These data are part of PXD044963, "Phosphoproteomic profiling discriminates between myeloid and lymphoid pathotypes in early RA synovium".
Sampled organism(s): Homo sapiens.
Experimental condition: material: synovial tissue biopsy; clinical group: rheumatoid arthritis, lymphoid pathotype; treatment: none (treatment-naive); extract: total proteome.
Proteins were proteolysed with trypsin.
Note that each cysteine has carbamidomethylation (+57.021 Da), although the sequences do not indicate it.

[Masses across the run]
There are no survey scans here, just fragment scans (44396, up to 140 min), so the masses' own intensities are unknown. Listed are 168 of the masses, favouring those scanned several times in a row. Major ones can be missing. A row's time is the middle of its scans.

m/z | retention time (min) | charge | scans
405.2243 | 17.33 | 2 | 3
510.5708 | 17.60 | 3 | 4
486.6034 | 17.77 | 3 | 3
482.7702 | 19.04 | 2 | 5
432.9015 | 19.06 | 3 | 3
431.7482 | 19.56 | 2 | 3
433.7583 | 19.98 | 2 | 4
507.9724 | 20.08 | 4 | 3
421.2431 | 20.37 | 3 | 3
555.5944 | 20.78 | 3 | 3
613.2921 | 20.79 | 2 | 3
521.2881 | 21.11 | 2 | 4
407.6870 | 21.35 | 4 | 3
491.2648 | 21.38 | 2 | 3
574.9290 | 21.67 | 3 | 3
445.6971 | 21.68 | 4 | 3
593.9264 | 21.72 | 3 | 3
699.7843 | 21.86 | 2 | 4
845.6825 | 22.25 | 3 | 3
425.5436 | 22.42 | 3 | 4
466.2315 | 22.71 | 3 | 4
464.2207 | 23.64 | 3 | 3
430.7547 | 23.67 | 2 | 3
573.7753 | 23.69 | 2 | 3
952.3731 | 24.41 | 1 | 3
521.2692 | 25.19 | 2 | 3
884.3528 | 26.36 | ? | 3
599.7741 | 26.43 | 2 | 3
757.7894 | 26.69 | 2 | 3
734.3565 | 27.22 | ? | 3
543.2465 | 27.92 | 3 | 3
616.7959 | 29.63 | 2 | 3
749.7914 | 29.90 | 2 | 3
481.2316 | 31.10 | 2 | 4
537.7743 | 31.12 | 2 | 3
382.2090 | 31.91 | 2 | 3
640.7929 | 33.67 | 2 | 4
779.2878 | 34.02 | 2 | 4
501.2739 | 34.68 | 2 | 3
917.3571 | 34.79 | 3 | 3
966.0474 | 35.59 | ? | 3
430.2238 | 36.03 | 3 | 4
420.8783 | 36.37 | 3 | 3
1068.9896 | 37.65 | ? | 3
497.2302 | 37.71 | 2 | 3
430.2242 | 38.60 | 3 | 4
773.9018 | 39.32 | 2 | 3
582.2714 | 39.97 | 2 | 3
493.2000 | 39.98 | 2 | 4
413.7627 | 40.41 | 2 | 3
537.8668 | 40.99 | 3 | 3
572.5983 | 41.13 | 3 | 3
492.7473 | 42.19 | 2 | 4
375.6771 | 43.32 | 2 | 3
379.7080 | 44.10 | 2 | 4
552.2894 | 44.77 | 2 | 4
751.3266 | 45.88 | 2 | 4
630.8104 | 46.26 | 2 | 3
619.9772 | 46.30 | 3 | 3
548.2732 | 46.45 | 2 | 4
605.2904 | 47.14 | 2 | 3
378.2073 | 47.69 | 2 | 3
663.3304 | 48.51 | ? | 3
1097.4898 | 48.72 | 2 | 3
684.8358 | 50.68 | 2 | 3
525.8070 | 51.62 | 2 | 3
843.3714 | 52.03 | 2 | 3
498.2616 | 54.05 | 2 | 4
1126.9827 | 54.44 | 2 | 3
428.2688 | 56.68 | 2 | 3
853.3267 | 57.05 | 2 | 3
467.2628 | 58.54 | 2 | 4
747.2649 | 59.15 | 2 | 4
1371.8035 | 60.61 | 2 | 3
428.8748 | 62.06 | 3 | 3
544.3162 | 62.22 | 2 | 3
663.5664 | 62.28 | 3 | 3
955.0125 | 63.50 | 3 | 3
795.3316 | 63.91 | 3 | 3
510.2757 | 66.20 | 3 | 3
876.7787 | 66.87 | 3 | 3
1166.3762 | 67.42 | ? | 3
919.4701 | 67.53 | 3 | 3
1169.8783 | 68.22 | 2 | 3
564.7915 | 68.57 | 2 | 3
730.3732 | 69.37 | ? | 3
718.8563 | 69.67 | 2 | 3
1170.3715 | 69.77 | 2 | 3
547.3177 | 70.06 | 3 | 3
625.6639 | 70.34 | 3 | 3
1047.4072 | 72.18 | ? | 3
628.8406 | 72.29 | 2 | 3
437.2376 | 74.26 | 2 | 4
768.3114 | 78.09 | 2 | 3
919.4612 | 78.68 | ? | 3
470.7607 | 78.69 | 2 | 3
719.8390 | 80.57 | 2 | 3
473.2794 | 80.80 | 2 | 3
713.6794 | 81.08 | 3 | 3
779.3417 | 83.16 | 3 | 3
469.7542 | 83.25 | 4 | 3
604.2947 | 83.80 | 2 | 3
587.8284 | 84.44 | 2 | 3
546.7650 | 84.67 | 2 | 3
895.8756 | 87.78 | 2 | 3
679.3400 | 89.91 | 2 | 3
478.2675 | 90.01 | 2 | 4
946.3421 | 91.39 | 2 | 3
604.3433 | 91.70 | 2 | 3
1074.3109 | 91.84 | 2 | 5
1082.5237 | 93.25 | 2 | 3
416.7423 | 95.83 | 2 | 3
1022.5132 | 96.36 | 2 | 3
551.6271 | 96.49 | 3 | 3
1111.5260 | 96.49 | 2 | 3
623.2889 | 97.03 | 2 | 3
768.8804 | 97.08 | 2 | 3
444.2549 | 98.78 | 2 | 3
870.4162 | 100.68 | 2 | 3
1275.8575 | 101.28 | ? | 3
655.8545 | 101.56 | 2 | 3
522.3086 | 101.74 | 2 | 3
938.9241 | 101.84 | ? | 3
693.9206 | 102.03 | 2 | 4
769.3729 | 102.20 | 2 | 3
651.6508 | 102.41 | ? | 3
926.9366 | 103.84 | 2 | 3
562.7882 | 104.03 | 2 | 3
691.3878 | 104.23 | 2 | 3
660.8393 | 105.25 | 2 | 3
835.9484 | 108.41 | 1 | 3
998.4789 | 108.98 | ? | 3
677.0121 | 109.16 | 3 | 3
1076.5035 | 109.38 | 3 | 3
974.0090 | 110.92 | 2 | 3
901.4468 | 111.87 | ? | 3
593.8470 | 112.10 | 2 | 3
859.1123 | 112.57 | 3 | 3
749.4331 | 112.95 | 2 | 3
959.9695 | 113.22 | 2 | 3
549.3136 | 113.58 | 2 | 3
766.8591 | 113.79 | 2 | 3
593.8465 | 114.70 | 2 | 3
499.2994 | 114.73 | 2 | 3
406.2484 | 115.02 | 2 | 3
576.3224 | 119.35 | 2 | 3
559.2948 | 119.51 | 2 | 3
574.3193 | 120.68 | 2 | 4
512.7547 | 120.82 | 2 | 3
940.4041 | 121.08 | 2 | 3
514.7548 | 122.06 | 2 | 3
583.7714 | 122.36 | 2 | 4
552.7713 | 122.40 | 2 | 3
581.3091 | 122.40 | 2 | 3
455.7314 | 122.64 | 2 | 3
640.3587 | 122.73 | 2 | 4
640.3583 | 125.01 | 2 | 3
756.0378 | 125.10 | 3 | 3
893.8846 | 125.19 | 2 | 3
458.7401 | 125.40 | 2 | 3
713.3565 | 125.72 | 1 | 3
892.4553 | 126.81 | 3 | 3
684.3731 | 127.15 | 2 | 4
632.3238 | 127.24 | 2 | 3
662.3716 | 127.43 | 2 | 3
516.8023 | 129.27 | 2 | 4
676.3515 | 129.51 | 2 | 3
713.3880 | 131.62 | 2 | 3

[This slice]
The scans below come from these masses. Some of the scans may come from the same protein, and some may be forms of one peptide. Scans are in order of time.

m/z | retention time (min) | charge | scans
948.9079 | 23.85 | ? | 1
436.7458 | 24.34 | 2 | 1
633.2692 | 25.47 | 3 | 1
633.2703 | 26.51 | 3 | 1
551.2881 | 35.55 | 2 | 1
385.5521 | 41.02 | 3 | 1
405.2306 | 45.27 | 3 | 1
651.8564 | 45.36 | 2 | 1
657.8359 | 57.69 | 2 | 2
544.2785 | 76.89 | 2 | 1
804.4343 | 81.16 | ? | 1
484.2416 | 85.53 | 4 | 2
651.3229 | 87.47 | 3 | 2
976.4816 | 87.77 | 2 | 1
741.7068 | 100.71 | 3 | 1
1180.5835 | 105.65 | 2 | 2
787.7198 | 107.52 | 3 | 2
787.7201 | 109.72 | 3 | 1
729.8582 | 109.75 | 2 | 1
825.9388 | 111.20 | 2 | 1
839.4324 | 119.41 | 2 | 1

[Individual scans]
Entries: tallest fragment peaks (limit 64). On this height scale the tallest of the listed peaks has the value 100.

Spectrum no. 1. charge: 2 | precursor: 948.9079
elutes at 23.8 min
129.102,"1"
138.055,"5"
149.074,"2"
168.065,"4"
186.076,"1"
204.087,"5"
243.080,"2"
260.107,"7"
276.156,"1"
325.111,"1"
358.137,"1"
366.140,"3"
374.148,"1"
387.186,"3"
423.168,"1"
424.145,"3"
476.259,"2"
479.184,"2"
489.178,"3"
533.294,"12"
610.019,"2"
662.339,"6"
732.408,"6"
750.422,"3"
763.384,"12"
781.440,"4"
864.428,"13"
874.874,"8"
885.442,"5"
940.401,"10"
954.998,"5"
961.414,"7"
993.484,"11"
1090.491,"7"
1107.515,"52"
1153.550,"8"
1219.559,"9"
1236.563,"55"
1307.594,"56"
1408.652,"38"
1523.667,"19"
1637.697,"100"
Interpreted peaks:
- 276.156: y2 +EK
- 533.294: y4 +KE
- 662.339: y5 +E
- 763.384: y6 +T
- 864.428: y7 +T
- 993.484: y8 +E
- 1107.515: y9 +N
- 1236.563: y10 +E
- 1307.594: y11 +A
- 1408.652: y12 +T
- 1523.667: y13 +D
- 1637.697: y14 +N
- 260.107: b2 +MQ
- 374.148: b3 +N
- 489.178: b4 +D
- 129.102: y1-H2O
- 387.186: y3-H2O
- 1090.491: y9-NH3
- 874.874: y15-NH3++
- 243.080: b2-NH3
- 940.401: parent-NH3++
- 358.137: int(QND)
Putative IDs:
1. MQNDTAENETTEKEEK | 0.99
Protein: Caldesmon (CALD1, Q05682)

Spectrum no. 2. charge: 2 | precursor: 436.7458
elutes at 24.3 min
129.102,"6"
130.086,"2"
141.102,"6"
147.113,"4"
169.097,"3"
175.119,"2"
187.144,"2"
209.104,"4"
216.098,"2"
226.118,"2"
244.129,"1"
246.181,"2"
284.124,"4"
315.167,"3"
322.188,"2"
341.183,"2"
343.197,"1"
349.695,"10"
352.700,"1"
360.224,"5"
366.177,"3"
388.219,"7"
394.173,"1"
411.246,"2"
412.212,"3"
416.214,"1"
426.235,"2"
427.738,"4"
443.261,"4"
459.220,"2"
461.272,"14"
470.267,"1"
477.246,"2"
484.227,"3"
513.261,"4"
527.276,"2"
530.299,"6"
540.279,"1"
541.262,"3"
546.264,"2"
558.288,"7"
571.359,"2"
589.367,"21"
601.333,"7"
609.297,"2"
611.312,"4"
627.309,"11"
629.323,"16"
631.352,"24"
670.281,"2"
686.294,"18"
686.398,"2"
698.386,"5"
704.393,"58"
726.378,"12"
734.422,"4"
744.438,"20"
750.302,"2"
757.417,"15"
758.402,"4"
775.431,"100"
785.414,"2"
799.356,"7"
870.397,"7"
Interpreted peaks:
- 147.113: y1 +K
- 246.181: y2 +V
- 360.224: y3 +N
- 461.272: y4 +T
- 589.367: y5 +K
- 704.393: y6 +D
- 352.700: y6++
- 775.431: y7 +A
- 388.219: y7++
- 169.097: b2 +PA
- 284.124: b3 +D
- 627.309: b6 +KTN
- 726.378: b7 +V
- 129.102: y1-H2O
- 130.086: y1-NH3
- 343.197: y3-NH3
- 443.261: y4-H2O
- 571.359: y5-H2O
- 757.417: y7-H2O
- 758.402: y7-NH3
- 609.297: b6-H2O
- 141.102: a2
- 698.386: a7
- 427.738: parent-H2O++
- 216.098: int(TN)
- 244.129: int(DK)
- 315.167: int(ADK)
- 416.214: int(ADKT)
- 459.220: int(DKTN)
Putative IDs:
1. PADKTNVK | 0.99
Protein: Hemoglobin subunit alpha (HBA1, P69905) (or a close relative)

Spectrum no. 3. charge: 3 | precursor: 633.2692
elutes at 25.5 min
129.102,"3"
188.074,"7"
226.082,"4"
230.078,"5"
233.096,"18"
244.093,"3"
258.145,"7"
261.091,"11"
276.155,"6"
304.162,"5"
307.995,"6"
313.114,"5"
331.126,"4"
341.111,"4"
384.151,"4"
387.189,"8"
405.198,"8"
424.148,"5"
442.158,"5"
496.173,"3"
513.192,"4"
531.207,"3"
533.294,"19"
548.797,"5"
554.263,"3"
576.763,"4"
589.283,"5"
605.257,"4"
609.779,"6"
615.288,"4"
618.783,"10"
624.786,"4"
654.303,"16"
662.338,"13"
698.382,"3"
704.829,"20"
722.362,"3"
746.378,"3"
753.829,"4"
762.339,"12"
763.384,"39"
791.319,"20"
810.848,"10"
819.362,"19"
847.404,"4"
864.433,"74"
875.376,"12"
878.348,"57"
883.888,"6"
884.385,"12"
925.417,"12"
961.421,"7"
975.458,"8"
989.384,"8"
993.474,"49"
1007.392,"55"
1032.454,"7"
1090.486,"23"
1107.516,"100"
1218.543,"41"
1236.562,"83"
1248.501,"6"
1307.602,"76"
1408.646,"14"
Against scan 1, the neutral mass is about 0.98 Da heavier. Recurring here: that scan's y5, y6, y7, y8, y9, y10, y11 and y12. Moved by the same mass: that scan's b2 to 261.091.
Interpreted peaks:
- 276.155: y2 +EK
- 405.198: y3 +E
- 533.294: y4 +K
- 662.338: y5 +E
- 763.384: y6 +T
- 864.433: y7 +T
- 993.474: y8 +E
- 1107.516: y9 +N
- 554.263: y9++
- 1236.562: y10 +E
- 618.783: y10++
- 1307.602: y11 +A
- 654.303: y11++
- 1408.646: y12 +T
- 704.829: y12++
- 762.339: y13++ +D
- 819.362: y14++ +N
- 883.888: y15++ +Q[Deamidated]
- 261.091: b2 +MQ[Deamidated]
- 129.102: y1-H2O
- 258.145: y2-H2O
- 387.189: y3-H2O
- 847.404: y7-NH3
- 975.458: y8-H2O
- 1090.486: y9-NH3
- 1218.543: y10-H2O
- 609.779: y10-H2O++
- 753.829: y13-NH3++
- 810.848: y14-NH3++
- 875.376: y15-NH3++
- 233.096: a2
- 230.078: int(ND)
- 244.093: int(Q[Deamidated]N)
- 313.114: int(NDT-H2O)
- 331.126: int(NDT)
- 884.385: y15++ isotope
Putative IDs:
1. MQ[Deamidated]NDTAENETTEKEEK | 0.99
Protein: Caldesmon (CALD1, Q05682)

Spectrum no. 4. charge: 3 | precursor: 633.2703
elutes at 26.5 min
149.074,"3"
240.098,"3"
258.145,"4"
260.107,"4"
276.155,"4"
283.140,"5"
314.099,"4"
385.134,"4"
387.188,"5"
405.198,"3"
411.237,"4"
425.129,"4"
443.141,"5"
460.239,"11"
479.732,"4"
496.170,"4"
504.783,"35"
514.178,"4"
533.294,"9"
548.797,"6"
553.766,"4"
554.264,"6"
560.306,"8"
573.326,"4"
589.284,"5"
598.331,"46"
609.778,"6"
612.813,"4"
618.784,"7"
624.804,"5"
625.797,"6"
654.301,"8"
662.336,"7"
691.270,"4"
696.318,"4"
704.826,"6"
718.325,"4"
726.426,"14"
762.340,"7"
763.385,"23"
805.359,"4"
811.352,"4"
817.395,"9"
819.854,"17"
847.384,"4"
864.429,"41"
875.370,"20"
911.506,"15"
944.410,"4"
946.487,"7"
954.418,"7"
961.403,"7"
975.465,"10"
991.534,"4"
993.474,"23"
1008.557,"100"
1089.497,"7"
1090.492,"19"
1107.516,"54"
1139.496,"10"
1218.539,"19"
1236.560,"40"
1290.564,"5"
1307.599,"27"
Same precursor as scan 3. A modification may sit on another residue here, which would move the fragments between the two sites. The peaks in common include scan 3's y9, y9++, y10, y10++, y11, y11++, y12++ and y13++.
Interpreted peaks:
- 276.155: y2 +EK
- 405.198: y3 +E
- 533.294: y4 +K
- 662.336: y5 +E
- 763.385: y6 +T
- 864.429: y7 +T
- 993.474: y8 +E
- 1107.516: y9 +N
- 554.264: y9++
- 1236.560: y10 +E
- 618.784: y10++
- 1307.599: y11 +A
- 654.301: y11++
- 704.826: y12++ +T
- 762.340: y13++ +D
- 819.854: y14++ +N[Deamidated]
- 260.107: b2 +MQ
- 258.145: y2-H2O
- 387.188: y3-H2O
- 975.465: y8-H2O
- 1089.497: y9-H2O
- 1090.492: y9-NH3
- 1218.539: y10-H2O
- 609.778: y10-H2O++
- 1290.564: y11-NH3
- 696.318: y12-NH3++
- 875.370: y15-NH3++
- 460.239: int(TTEK)
Putative IDs:
1. MQN[Deamidated]DTAENETTEKEEK | 0.99
Protein: Caldesmon (CALD1, Q05682)

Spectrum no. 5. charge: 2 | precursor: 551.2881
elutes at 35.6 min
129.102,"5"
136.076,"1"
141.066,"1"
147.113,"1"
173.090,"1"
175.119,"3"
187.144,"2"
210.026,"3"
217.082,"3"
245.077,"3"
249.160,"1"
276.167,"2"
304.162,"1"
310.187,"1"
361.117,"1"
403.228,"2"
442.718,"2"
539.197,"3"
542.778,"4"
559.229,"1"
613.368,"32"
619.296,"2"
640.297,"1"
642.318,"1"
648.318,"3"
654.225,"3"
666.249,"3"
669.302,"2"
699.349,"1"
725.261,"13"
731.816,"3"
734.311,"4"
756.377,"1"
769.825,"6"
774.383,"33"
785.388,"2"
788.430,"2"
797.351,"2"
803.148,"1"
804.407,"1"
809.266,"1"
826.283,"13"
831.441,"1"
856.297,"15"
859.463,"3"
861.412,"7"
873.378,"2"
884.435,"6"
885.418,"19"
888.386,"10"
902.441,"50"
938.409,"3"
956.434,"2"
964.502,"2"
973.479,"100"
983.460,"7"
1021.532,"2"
Interpreted peaks:
- 175.119: y1 +R
- 304.162: y2 +E
- 403.228: y3 +V
- 613.368: y5 +PI
- 902.441: y7 +Q[Deamidated]C
- 973.479: y8 +A
- 699.349: b6
- 756.377: y6-NH3
- 884.435: y7-H2O
- 885.418: y7-NH3
- 442.718: y7-H2O++
- 542.778: parent-NH3++
- 361.117: int(AQ[Deamidated]C)
Putative IDs:
1. KAQ[Deamidated]CPIVER | 0.90
Protein: Small ribosomal subunit protein uS7 (RPS5, P46782)

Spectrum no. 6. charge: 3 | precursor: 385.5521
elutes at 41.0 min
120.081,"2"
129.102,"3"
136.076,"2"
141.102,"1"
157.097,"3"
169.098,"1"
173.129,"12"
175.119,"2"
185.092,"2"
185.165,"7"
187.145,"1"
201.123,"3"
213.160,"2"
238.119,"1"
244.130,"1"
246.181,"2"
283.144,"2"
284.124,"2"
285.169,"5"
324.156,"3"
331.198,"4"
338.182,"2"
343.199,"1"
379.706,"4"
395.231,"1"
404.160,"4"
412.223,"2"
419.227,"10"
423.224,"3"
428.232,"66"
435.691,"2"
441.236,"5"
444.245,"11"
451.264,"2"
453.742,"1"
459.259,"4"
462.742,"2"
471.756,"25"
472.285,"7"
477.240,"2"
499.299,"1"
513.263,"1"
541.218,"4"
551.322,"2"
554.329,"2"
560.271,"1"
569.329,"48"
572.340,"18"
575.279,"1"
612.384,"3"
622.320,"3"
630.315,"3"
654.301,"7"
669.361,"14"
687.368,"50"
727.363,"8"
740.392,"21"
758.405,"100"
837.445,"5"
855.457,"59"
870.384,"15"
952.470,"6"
Interpreted peaks:
- 246.181: y2 +VK
- 343.199: y3 +N[Ammonia-loss]
- 444.245: y4 +T
- 572.340: y5 +K
- 687.368: y6 +D
- 758.405: y7 +A
- 379.706: y7++
- 855.457: y8 +P
- 428.232: y8++
- 213.160: b2 +VL
- 129.102: y1-H2O
- 554.329: y5-H2O
- 669.361: y6-H2O
- 740.392: y7-H2O
- 837.445: y8-H2O
- 419.227: y8-H2O++
- 462.742: y9-H2O++
- 185.165: a2
- 141.102: int(PA-CO)
- 157.097: int(SP-CO)
- 169.098: int(PA)
- 173.129: int(LS-CO)
- 185.092: int(SP)
- 201.123: int(LS)
- 244.130: int(DK)
- 284.124: int(PAD)
- 412.223: int(PADK)
Putative IDs:
1. VLSPADKTN[Ammonia-loss]VK | 0.75
Protein: Hemoglobin subunit alpha (HBA1, P69905) (or a close relative), if the peptide is right

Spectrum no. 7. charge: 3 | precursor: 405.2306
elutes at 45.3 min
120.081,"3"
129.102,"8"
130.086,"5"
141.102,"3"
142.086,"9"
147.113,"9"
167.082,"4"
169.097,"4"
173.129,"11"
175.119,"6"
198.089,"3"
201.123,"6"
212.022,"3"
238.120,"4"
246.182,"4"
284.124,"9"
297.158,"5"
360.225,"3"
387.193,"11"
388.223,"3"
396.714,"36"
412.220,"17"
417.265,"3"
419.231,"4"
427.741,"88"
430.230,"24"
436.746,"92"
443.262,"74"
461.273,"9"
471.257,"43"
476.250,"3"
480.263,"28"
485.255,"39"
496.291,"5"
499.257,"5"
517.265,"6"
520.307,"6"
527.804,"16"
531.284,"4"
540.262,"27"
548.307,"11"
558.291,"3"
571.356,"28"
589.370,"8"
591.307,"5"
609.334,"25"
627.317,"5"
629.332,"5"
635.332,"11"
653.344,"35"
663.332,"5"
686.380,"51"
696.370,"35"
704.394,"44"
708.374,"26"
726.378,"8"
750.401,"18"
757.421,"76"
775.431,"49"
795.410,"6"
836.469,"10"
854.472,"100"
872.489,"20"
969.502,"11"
Against scan 2, the neutral mass is about 341.19 Da heavier. Shared peaks include that scan's y1, y2, y3, y4, y5, y6, y7 and y7++.
Interpreted peaks:
- 147.113: y1 +K
- 246.182: y2 +V
- 360.225: y3 +N
- 461.273: y4 +T
- 589.370: y5 +K
- 704.394: y6 +D
- 775.431: y7 +A
- 388.223: y7++
- 872.489: y8 +P
- 436.746: y8++
- 480.263: y9++ +S
- 142.086: b1 +[Acetyl]-V
- 854.472: b8
- 427.741: b8++
- 129.102: y1-H2O
- 130.086: y1-NH3
- 443.262: y4-H2O
- 571.356: y5-H2O
- 686.380: y6-H2O
- 757.421: y7-H2O
- 471.257: y9-H2O++
- 527.804: y10-H2O++
- 476.250: b9-NH3++
- 141.102: int(PA-CO)
- 169.097: int(PA)
- 173.129: int(LS-CO)
- 201.123: int(LS)
- 284.124: int(PAD)
- 412.220: int(PADK)
Putative IDs:
1. [Acetyl]-VLSPADKTNVK | 0.99
Protein: Hemoglobin subunit alpha (HBA1, P69905) (or a close relative)

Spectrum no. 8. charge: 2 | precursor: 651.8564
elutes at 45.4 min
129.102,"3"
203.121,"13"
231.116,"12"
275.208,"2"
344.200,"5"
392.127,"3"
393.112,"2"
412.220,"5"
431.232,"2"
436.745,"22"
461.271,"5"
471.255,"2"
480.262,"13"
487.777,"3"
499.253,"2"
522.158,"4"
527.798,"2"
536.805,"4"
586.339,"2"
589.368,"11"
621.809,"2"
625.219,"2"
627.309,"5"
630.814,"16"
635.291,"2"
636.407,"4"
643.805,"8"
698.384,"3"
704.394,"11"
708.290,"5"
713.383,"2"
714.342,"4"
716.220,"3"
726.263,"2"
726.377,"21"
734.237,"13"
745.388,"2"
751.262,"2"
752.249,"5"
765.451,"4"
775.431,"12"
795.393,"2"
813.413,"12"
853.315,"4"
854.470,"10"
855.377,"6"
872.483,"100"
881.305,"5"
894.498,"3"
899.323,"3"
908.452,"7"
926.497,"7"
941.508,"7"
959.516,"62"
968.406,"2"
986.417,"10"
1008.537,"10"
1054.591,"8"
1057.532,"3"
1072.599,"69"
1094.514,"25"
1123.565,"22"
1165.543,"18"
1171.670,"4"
Against scan 2, this peptide measures about 430.22 Da heavier. The peaks in common include scan 2's y4, y5, y6 and y7. Moved by the same mass: scan 2's b6 to 1057.532 (b10 here).
Interpreted peaks:
- 461.271: y4
- 589.368: y5 +K
- 704.394: y6 +D
- 775.431: y7 +A
- 872.483: y8 +P
- 436.745: y8++
- 959.516: y9 +S
- 480.262: y9++
- 1072.599: y10 +L
- 536.805: y10++
- 1171.670: y11 +V
- 586.339: y11++
- 231.116: b2 +MV
- 344.200: b3 +L
- 431.232: b4 +S
- 1057.532: b10
- 129.102: y1-H2O
- 854.470: y8-H2O
- 941.508: y9-H2O
- 471.255: y9-H2O++
- 1054.591: y10-H2O
- 527.798: y10-H2O++
- 203.121: a2
- 412.220: int(PADK)
- 627.309: int(PADKTN)
Putative IDs:
1. MVLSPADKTNVK | 0.99
Protein: Hemoglobin subunit alpha (HBA1, P69905) (or a close relative)

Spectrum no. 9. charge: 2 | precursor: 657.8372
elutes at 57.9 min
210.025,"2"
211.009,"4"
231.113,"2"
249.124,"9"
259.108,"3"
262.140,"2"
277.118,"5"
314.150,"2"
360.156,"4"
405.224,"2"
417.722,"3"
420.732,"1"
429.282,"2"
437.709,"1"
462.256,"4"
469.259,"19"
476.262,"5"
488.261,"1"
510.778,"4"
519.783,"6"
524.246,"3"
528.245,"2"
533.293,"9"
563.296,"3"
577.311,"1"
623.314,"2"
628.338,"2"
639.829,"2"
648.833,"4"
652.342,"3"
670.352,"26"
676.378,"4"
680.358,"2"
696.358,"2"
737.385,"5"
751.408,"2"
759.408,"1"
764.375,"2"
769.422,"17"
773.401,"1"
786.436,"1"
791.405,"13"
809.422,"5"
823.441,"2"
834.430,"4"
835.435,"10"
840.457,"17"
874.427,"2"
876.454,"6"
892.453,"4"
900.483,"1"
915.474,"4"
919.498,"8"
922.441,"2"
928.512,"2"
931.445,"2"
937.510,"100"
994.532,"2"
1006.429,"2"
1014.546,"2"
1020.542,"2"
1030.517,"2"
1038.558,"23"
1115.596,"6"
Interpreted peaks:
- 262.140: y2 +DK
- 462.256: y4 +SL
- 533.293: y5 +A
- 670.352: y6 +H
- 769.422: y7 +V
- 840.457: y8 +A
- 420.732: y8++
- 937.510: y9 +P
- 469.259: y9++
- 1038.558: y10 +T
- 519.783: y10++
- 277.118: b2 +EF
- 652.342: y6-H2O
- 751.408: y7-H2O
- 919.498: y9-H2O
- 1020.542: y10-H2O
- 510.778: y10-H2O++
- 259.108: b2-H2O
- 360.156: b3-H2O
- 528.245: b5-H2O
- 764.375: b7-H2O
- 922.441: b9-H2O
- 249.124: a2
- 648.833: parent-H2O++
- 405.224: int(PAVH)
- 476.262: int(PAVHA)
- 563.296: int(PAVHAS)
Putative IDs:
1. EFTPAVHASLDK | 0.99
Protein: Hemoglobin subunit alpha (HBA1, P69905) (or a close relative)

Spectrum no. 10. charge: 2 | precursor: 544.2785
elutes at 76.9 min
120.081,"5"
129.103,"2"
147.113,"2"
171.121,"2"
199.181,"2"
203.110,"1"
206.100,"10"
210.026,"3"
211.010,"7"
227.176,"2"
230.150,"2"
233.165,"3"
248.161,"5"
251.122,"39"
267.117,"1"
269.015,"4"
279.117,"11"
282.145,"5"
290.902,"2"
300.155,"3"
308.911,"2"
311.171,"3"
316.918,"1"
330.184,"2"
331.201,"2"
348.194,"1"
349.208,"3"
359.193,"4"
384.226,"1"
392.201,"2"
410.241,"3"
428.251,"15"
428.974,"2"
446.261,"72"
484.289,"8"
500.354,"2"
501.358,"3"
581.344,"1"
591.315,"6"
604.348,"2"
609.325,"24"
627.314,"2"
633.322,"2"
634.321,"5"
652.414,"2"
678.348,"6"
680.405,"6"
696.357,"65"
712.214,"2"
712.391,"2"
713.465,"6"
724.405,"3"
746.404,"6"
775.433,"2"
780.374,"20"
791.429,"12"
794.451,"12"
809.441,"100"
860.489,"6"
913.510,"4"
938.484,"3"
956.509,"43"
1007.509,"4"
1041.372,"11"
Interpreted peaks: no assignments
Putative IDs: unidentified

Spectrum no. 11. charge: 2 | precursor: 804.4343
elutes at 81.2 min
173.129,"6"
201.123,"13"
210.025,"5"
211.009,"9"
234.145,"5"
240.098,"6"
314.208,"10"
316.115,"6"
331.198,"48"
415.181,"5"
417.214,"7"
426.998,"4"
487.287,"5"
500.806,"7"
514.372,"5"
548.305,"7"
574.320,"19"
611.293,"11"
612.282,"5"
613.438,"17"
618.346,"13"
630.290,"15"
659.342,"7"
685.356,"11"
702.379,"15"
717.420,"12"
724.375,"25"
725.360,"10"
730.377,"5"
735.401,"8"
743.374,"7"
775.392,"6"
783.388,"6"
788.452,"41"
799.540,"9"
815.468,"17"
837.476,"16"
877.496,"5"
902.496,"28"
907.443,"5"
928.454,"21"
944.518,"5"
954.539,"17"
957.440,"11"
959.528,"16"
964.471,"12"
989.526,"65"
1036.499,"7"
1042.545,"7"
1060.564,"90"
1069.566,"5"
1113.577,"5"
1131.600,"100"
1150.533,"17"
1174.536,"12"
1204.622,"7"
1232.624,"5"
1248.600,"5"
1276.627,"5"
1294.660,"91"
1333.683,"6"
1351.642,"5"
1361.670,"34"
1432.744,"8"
Interpreted peaks:
- 234.145: y2 +SK
- 331.198: y3 +P
- 487.287: y5 +GV
- 574.320: y6 +S
- 702.379: y7 +Q
- 815.468: y8 +L
- 902.496: y9 +S
- 989.526: y10 +S
- 1060.564: y11 +A
- 1131.600: y12 +A
- 1294.660: y13 +Y
- 201.123: b2 +SL
- 314.208: b3 +I
- 548.305: b5 +YA
- 685.356: y7-NH3
- 1042.545: y11-H2O
- 775.392: b8-H2O
- 173.129: a2
Putative IDs:
1. SLIYAASSLQSGVPSK | 0.99
Protein: Immunoglobulin kappa variable 1-16 (IGKV1-16, P04430)

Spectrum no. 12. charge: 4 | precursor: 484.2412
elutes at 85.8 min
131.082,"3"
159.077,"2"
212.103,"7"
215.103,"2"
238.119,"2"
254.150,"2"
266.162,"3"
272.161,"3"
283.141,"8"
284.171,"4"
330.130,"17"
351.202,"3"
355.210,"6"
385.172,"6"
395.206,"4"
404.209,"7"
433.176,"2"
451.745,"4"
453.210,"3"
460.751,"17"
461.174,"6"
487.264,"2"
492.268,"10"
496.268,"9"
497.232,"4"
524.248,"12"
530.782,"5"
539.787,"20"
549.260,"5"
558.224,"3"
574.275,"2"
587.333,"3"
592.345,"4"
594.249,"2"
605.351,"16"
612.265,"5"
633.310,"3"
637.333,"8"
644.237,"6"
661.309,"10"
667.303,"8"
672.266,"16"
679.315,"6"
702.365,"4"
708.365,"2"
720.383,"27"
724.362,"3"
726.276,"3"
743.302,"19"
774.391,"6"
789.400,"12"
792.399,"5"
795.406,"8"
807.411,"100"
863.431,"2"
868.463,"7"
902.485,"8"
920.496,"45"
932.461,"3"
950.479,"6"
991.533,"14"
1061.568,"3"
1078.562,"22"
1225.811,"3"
Interpreted peaks:
- 284.171: y2 +HK
- 355.210: y3 +A
- 492.268: y4 +H
- 605.351: y5 +L
- 720.383: y6 +D
- 807.411: y7 +S
- 404.209: y7++
- 920.496: y8 +L
- 460.751: y8++
- 991.533: y9 +A
- 496.268: y9++
- 1078.562: y10 +S
- 539.787: y10++
- 215.103: b2 +VD
- 330.130: b3 +D
- 461.174: b4 +M
- 558.224: b5 +P
- 672.266: b6 +N
- 743.302: b7 +A
- 266.162: y2-H2O
- 702.365: y6-H2O
- 789.400: y7-H2O
- 395.206: y7-H2O++
- 902.485: y8-H2O
- 451.745: y8-H2O++
- 487.264: y9-H2O++
- 530.782: y10-H2O++
- 726.276: b7-NH3
- 433.176: a4
- 131.082: int(SA-CO)
- 159.077: int(SA)
- 212.103: int(PN)
- 254.150: int(ALS-H2O)
- 272.161: int(ALS)
- 283.141: int(PNA)
- 453.210: int(SDLH)
Putative IDs:
1. VDDMPNALSALSDLHAHK | 0.99
Protein: Hemoglobin subunit alpha (HBA1, P69905) (or a close relative)

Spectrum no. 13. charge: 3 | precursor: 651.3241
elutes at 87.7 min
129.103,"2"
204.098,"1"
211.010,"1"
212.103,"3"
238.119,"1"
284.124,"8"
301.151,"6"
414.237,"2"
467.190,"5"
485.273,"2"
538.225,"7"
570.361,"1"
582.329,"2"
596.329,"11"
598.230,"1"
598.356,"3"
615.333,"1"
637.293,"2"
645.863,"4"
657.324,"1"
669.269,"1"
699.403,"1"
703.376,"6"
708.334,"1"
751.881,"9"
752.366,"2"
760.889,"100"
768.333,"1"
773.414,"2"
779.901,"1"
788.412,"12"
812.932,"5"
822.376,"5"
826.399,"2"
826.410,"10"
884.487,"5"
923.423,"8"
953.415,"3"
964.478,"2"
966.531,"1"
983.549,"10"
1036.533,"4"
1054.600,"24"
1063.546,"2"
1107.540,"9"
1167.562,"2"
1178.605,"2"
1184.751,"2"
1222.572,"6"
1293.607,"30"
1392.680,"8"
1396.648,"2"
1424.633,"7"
Interpreted peaks:
- 204.098: y2 +NA
- 301.151: y3 +P
- 414.237: b4
- 485.273: b5 +A
- 598.356: b6 +L
- 699.403: b7 +T
- 884.487: b9 +NA
- 983.549: b10 +V
- 596.329: b12++ +AH
- 645.863: b13++ +V
- 703.376: b14++ +D
- 760.889: b15++ +D
- 826.410: b16++ +M
- 284.124: y3-NH3
- 966.531: b10-NH3
- 751.881: b15-H2O++
- 570.361: a6
- 212.103: int(PN)
- 467.190: int(HVDD)
Putative IDs:
1. KVADALTNAVAHVDDMPNA | 0.99
Protein: Hemoglobin subunit alpha (HBA1, P69905) (or a close relative)

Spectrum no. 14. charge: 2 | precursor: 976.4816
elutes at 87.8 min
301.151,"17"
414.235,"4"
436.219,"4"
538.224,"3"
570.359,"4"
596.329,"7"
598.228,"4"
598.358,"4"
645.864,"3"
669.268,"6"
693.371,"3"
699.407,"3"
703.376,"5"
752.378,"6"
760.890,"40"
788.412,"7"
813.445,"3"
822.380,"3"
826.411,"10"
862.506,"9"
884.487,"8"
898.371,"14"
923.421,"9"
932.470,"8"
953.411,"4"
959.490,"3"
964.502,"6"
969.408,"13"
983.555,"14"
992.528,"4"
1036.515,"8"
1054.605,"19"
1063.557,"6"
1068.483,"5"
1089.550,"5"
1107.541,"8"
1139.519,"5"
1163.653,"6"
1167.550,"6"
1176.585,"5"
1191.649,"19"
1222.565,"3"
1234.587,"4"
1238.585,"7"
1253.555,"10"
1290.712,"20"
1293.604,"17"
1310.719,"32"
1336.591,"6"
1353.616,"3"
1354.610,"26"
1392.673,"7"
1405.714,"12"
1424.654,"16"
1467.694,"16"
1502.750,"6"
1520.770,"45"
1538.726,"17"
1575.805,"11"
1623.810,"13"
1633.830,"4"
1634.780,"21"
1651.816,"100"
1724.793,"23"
Same neutral mass as scan 13, at another charge and at about the same time. Shared peaks include scan 13's b9, b10, b12++, b13++, b14++, b15++, b16++ and y3.
Interpreted peaks:
- 301.151: y3 +PNA
- 898.371: y8
- 969.408: y9 +A
- 1068.483: y10 +V
- 1139.519: y11 +A
- 1253.555: y12 +N
- 1354.610: y13 +T
- 1467.694: y14 +L
- 1538.726: y15 +A
- 1724.793: y17 +AD
- 414.235: b4
- 598.358: b6 +AL
- 699.407: b7 +T
- 813.445: b8 +N
- 884.487: b9 +A
- 983.555: b10 +V
- 1191.649: b12 +AH
- 596.329: b12++
- 1290.712: b13 +V
- 645.864: b13++
- 703.376: b14++ +D
- 1520.770: b15 +D
- 760.890: b15++
- 1651.816: b16 +M
- 826.411: b16++
- 1336.591: y13-H2O
- 1502.750: b15-H2O
- 752.378: b15-NH3++
- 1634.780: b16-NH3
- 570.359: a6
- 1163.653: a12
- 1623.810: a16
Putative IDs:
1. KVADALTNAVAHVDDMPNA | 0.99
Protein: Hemoglobin subunit alpha (HBA1, P69905) (or a close relative)

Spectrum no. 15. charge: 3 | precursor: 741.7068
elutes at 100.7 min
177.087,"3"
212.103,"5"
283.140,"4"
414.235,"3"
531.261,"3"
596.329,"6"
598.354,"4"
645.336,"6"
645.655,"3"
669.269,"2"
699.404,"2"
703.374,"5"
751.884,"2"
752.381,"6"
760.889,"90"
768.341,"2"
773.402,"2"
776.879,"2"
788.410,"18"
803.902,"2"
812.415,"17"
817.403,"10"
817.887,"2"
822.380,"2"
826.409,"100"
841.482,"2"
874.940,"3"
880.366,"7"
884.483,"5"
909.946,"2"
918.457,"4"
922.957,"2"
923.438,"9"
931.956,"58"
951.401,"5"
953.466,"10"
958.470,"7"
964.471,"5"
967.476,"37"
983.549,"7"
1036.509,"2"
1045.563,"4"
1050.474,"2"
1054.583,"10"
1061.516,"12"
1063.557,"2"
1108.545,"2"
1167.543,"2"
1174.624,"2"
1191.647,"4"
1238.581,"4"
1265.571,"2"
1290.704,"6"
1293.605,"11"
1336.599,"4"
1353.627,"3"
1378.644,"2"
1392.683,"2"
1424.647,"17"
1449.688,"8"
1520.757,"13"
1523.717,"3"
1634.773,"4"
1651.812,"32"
Against scan 13, this peptide measures about 271.15 Da heavier. The peaks in common include that scan's b6, b7, b9, b10, b12++, b14++, b15++ and b16++.
Interpreted peaks:
- 177.087: y2 +SA
- 414.235: b4
- 598.354: b6 +AL
- 699.404: b7 +T
- 884.483: b9 +NA
- 983.549: b10 +V
- 1054.583: b11 +A
- 1191.647: b12 +H
- 596.329: b12++
- 703.374: b14++ +VD
- 1520.757: b15 +D
- 760.889: b15++
- 1651.812: b16 +M
- 826.409: b16++
- 874.940: b17++ +P
- 931.956: b18++ +N
- 967.476: b19++ +A
- 1174.624: b12-NH3
- 751.884: b15-H2O++
- 752.381: b15-NH3++
- 1634.773: b16-NH3
- 817.403: b16-H2O++
- 922.957: b18-H2O++
- 923.438: b18-NH3++
- 958.470: b19-H2O++
- 212.103: int(PN)
- 283.140: int(PNA)
Putative IDs:
1. KVADALTNAVAHVDDMPNALSA | 0.99
Protein: Hemoglobin subunit alpha (HBA1, P69905) (or a close relative)

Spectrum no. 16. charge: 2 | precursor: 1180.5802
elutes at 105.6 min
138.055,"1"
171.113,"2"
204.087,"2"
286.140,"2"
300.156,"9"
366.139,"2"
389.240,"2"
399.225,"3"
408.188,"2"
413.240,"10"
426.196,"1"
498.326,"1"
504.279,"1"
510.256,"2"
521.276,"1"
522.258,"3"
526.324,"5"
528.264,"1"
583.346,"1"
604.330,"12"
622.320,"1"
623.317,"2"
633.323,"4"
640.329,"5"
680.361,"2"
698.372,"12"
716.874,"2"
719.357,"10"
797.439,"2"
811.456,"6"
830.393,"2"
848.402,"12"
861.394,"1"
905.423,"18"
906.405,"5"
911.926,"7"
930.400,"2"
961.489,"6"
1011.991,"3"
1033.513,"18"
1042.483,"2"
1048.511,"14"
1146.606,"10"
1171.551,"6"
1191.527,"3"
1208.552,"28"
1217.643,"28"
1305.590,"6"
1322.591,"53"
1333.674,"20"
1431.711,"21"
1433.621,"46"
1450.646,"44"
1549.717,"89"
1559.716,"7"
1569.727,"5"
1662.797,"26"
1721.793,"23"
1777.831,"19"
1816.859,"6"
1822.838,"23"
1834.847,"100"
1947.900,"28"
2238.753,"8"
Interpreted peaks:
- 389.240: y3 +IEK
- 604.330: y5 +SQ
- 719.357: y6 +D
- 848.402: y7 +E
- 961.489: y8 +L
- 1048.511: y9 +S
- 1208.552: y10 +C
- 1322.591: y11 +N
- 1450.646: y12 +Q
- 1549.717: y13 +V
- 1662.797: y14 +I
- 1777.831: y15 +D
- 1834.847: y16 +G
- 171.113: b2 +AV
- 300.156: b3 +E
- 413.240: b4 +L
- 526.324: b5 +L
- 583.346: b6 +G
- 698.372: b7 +D
- 811.456: b8 +I
- 830.393: y7-H2O
- 1191.527: y10-NH3
- 1433.621: y12-NH3
- 680.361: b7-H2O
- 498.326: a5
- 286.140: int(LGD)
- 399.225: int(LLGD)
Putative IDs:
1. AVELLGDIVQNCSLEDSQIEK | 0.99
Protein: Cytochrome b-c1 complex subunit 1, mitochondrial (UQCRC1, P31930)

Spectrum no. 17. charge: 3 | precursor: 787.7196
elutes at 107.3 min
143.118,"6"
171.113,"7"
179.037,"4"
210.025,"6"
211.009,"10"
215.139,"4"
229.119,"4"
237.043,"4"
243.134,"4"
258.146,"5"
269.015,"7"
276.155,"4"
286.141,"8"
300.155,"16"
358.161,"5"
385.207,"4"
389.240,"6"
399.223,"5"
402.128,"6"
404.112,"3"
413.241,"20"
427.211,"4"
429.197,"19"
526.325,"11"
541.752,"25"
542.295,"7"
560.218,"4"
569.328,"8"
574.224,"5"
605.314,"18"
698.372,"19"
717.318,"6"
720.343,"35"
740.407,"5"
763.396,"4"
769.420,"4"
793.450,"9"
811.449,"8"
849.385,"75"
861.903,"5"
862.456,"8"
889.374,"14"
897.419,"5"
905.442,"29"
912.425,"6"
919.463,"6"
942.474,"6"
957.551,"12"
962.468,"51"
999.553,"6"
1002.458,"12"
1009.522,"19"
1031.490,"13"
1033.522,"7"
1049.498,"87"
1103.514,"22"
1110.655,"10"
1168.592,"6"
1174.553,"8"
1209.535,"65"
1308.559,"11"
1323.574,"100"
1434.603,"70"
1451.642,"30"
Against scan 16, the neutral mass is about 0.99 Da heavier. Recurring here: scan 16's b2, b3, b4, b5, b7, b8 and y3. Moved by the same mass: scan 16's y5 to 605.314, y6 to 720.343, y7 to 849.385, y8 to 962.468, y9 to 1049.498.
Interpreted peaks:
- 276.155: y2 +EK
- 389.240: y3 +I
- 605.314: y5 +SQ[Deamidated]
- 720.343: y6 +D
- 849.385: y7 +E
- 962.468: y8 +L
- 1049.498: y9 +S
- 1209.535: y10 +C
- 1323.574: y11 +N
- 1451.642: y12 +Q
- 171.113: b2 +AV
- 300.155: b3 +E
- 413.241: b4 +L
- 526.325: b5 +L
- 698.372: b7 +GD
- 811.449: b8 +I
- 258.146: y2-H2O
- 1434.603: y12-NH3
- 717.318: y12-H2O++
- 793.450: b8-H2O
- 143.118: a2
- 215.139: int(EL-CO)
- 229.119: int(VE)
- 243.134: int(EL)
- 286.141: int(LGD)
- 358.161: int(LED)
- 385.207: int(GDIV)
- 399.223: int(LLGD)
Putative IDs:
1. AVELLGDIVQNCSLEDSQ[Deamidated]IEK | 0.95
Protein: Cytochrome b-c1 complex subunit 1, mitochondrial (UQCRC1, P31930)

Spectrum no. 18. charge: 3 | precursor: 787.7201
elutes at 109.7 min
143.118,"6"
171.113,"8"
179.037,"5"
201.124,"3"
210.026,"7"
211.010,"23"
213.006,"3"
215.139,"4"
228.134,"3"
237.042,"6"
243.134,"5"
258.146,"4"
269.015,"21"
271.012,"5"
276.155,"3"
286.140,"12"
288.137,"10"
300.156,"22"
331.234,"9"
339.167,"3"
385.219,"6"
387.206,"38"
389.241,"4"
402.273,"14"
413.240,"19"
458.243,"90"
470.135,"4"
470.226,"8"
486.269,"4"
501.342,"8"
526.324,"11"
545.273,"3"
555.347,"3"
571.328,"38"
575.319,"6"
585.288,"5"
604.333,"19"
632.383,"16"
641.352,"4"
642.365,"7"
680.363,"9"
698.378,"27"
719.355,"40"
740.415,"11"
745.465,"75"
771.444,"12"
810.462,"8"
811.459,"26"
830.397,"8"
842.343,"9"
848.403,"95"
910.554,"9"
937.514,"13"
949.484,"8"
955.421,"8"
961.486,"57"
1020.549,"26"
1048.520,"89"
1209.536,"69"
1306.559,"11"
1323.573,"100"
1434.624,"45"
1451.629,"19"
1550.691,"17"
Same precursor as scan 17, but 2 min later. A modification may sit on another residue here, which would move the fragments between the two sites. The peaks in common include scan 17's b4, b5, b7, b8, y2, y3, y11 and y12.
Interpreted peaks:
- 276.155: y2 +EK
- 389.241: y3 +I
- 604.333: y5 +SQ
- 719.355: y6 +D
- 848.403: y7 +E
- 961.486: y8 +L
- 1048.520: y9 +S
- 1323.573: y11 +N[Deamidated]C
- 1451.629: y12 +Q
- 1550.691: y13 +V
- 171.113: b2 +AV
- 300.156: b3 +E
- 413.240: b4 +L
- 526.324: b5 +L
- 698.378: b7 +GD
- 811.459: b8 +I
- 258.146: y2-H2O
- 830.397: y7-H2O
- 1306.559: y11-NH3
- 1434.624: y12-NH3
- 680.363: b7-H2O
- 143.118: a2
- 201.124: int(SL)
- 215.139: int(EL-CO)
- 228.134: int(VQ)
- 243.134: int(EL)
- 286.140: int(LGD)
Putative IDs:
1. AVELLGDIVQN[Deamidated]CSLEDSQIEK | 0.95
Protein: Cytochrome b-c1 complex subunit 1, mitochondrial (UQCRC1, P31930)

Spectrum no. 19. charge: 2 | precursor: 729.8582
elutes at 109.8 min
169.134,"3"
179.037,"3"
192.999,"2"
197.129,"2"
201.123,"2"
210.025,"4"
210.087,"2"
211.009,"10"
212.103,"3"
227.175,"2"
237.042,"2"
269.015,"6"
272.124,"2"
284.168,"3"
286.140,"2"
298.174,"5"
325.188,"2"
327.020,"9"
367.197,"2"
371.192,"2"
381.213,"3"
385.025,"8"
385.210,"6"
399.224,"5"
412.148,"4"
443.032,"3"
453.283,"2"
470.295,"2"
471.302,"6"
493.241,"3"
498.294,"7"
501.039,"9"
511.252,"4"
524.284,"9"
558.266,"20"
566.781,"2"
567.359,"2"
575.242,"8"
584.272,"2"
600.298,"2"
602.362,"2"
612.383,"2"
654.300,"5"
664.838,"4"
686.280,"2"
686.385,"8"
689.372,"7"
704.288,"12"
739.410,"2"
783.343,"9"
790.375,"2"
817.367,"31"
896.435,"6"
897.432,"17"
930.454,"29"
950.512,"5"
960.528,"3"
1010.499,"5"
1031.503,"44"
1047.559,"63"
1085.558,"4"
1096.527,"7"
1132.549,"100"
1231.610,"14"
Interpreted peaks:
- 284.168: y2 +HK
- 575.242: y4 +CM
- 704.288: y5 +E
- 817.367: y6 +L
- 930.454: y7 +L
- 1031.503: y8 +T
- 1132.549: y9 +T
- 566.781: y9++
- 1231.610: y10 +V
- 664.838: y11++ +P
- 686.280: y5-H2O
- 558.266: y9-NH3++
- 210.087: b2-H2O
- 511.252: b5-H2O
- 169.134: int(PV-CO)
- 197.129: int(PV)
- 201.123: int(VT)
- 227.175: int(LL)
- 298.174: int(PVT)
- 399.224: int(PVTT)
Putative IDs:
1. [Carbamyl]-SPVTTLLECMHK | 0.90
Protein: Double-stranded RNA-specific adenosine deaminase (ADAR, P55265)

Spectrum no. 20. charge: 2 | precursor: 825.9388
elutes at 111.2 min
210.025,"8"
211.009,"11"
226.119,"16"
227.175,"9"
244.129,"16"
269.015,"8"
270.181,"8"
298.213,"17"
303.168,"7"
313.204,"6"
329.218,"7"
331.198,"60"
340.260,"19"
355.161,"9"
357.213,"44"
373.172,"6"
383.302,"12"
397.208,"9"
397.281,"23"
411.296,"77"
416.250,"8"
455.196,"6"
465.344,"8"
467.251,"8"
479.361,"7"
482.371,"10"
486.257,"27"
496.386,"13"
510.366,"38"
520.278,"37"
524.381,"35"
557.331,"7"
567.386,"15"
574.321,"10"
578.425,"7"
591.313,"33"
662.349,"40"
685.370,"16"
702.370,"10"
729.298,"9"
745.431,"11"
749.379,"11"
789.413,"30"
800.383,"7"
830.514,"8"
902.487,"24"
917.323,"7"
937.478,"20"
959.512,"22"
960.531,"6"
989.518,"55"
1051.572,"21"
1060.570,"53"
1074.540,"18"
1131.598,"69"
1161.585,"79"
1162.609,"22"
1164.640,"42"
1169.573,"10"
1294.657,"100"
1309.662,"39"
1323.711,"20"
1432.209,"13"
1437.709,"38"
Relative to scan 11, the neutral mass is about 43.01 Da heavier. Shared peaks include scan 11's y3, y6, y7, y9, y10, y11, y12 and y13. Moved by the same mass: scan 11's b2 to 244.129, b3 to 357.213, b5 to 591.313.
Interpreted peaks:
- 331.198: y3 +PSK
- 574.321: y6 +SGV
- 702.370: y7 +Q
- 902.487: y9 +SL
- 989.518: y10 +S
- 1060.570: y11 +A
- 1131.598: y12 +A
- 1294.657: y13 +Y
- 244.129: b2 +[Carbamyl]-SL
- 357.213: b3 +I
- 520.278: b4 +Y
- 591.313: b5 +A
- 662.349: b6 +A
- 749.379: b7 +S
- 486.257: y10-H2O++
- 226.119: b2-H2O
- 329.218: a3
- 227.175: int(LI)
Putative IDs:
1. [Carbamyl]-SLIYAASSLQSGVPSK | 0.90
Protein: Immunoglobulin kappa variable 1-16 (IGKV1-16, P04430)

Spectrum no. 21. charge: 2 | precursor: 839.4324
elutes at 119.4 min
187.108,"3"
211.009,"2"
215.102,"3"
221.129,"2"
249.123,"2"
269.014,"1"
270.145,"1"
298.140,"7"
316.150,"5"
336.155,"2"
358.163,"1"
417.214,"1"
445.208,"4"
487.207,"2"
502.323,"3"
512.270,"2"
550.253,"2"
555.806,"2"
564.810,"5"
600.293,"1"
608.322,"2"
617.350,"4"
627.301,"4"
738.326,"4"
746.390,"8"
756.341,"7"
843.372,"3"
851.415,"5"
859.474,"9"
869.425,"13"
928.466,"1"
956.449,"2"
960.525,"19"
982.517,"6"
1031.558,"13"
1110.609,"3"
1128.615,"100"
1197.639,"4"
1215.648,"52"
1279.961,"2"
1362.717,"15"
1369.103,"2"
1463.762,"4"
Interpreted peaks:
- 502.323: y4
- 617.350: y5 +N[Deamidated]
- 746.390: y6 +E
- 859.474: y7 +I
- 960.525: y8 +T
- 1031.558: y9 +A
- 1128.615: y10 +P
- 564.810: y10++
- 1215.648: y11 +S
- 608.322: y11++
- 1362.717: y12 +F
- 1463.762: y13 +T
- 215.102: b2 +DV
- 316.150: b3 +T
- 550.253: b5 +FS
- 1110.609: y10-H2O
- 555.806: y10-H2O++
- 1197.639: y11-H2O
- 298.140: b3-H2O
- 445.208: b4-H2O
- 187.108: a2
- 221.129: int(TF-CO)
- 249.123: int(TF)
- 270.145: int(PAT)
- 336.155: int(TFS)
- 358.163: int(IEN[Deamidated])
- 512.270: int(PATIE)
- 627.301: int(PATIEN[Deamidated])
Putative IDs:
1. DVTFSPATIEN[Deamidated]ELIK | 0.99
Protein: Mesencephalic astrocyte-derived neurotrophic factor (MANF, P55145)

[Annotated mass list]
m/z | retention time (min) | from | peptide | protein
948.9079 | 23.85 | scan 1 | MQNDTAENETTEKEEK | CALD1
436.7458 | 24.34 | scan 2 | PADKTNVK | HBA1 (or a close relative)
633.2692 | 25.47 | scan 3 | MQ[Deamidated]NDTAENETTEKEEK | CALD1
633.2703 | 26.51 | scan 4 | MQN[Deamidated]DTAENETTEKEEK | CALD1
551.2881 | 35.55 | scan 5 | KAQ[Deamidated]CPIVER | RPS5
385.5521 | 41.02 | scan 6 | VLSPADKTN[Ammonia-loss]VK (uncertain) | HBA1 (or a close relative), if the peptide is right
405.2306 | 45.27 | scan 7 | [Acetyl]-VLSPADKTNVK | HBA1 (or a close relative)
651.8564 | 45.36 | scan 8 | MVLSPADKTNVK | HBA1 (or a close relative)
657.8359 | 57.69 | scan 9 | EFTPAVHASLDK | HBA1 (or a close relative)
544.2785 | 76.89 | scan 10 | unlabelled | -
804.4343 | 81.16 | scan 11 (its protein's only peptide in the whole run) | SLIYAASSLQSGVPSK | IGKV1-16 (rests on one peptide)
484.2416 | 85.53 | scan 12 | VDDMPNALSALSDLHAHK | HBA1 (or a close relative)
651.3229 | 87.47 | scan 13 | KVADALTNAVAHVDDMPNA | HBA1 (or a close relative)
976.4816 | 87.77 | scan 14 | KVADALTNAVAHVDDMPNA | HBA1 (or a close relative)
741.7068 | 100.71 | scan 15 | KVADALTNAVAHVDDMPNALSA | HBA1 (or a close relative)
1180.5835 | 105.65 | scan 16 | AVELLGDIVQNCSLEDSQIEK | UQCRC1
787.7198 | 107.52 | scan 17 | AVELLGDIVQNCSLEDSQ[Deamidated]IEK | UQCRC1
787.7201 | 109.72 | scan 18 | AVELLGDIVQN[Deamidated]CSLEDSQIEK | UQCRC1
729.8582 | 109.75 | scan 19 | [Carbamyl]-SPVTTLLECMHK | ADAR
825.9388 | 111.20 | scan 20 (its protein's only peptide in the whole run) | [Carbamyl]-SLIYAASSLQSGVPSK | IGKV1-16 (rests on one peptide)
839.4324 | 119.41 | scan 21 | DVTFSPATIEN[Deamidated]ELIK | MANF

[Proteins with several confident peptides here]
- Scans 2, 7, 8, 9, 12, 13, 14 and 15: 7 peptides of Hemoglobin subunit alpha (HBA1, P69905). These scans cover residues 1-12, 62-91 and 117-128 of its 142 residues. Scan 6 may belong here too.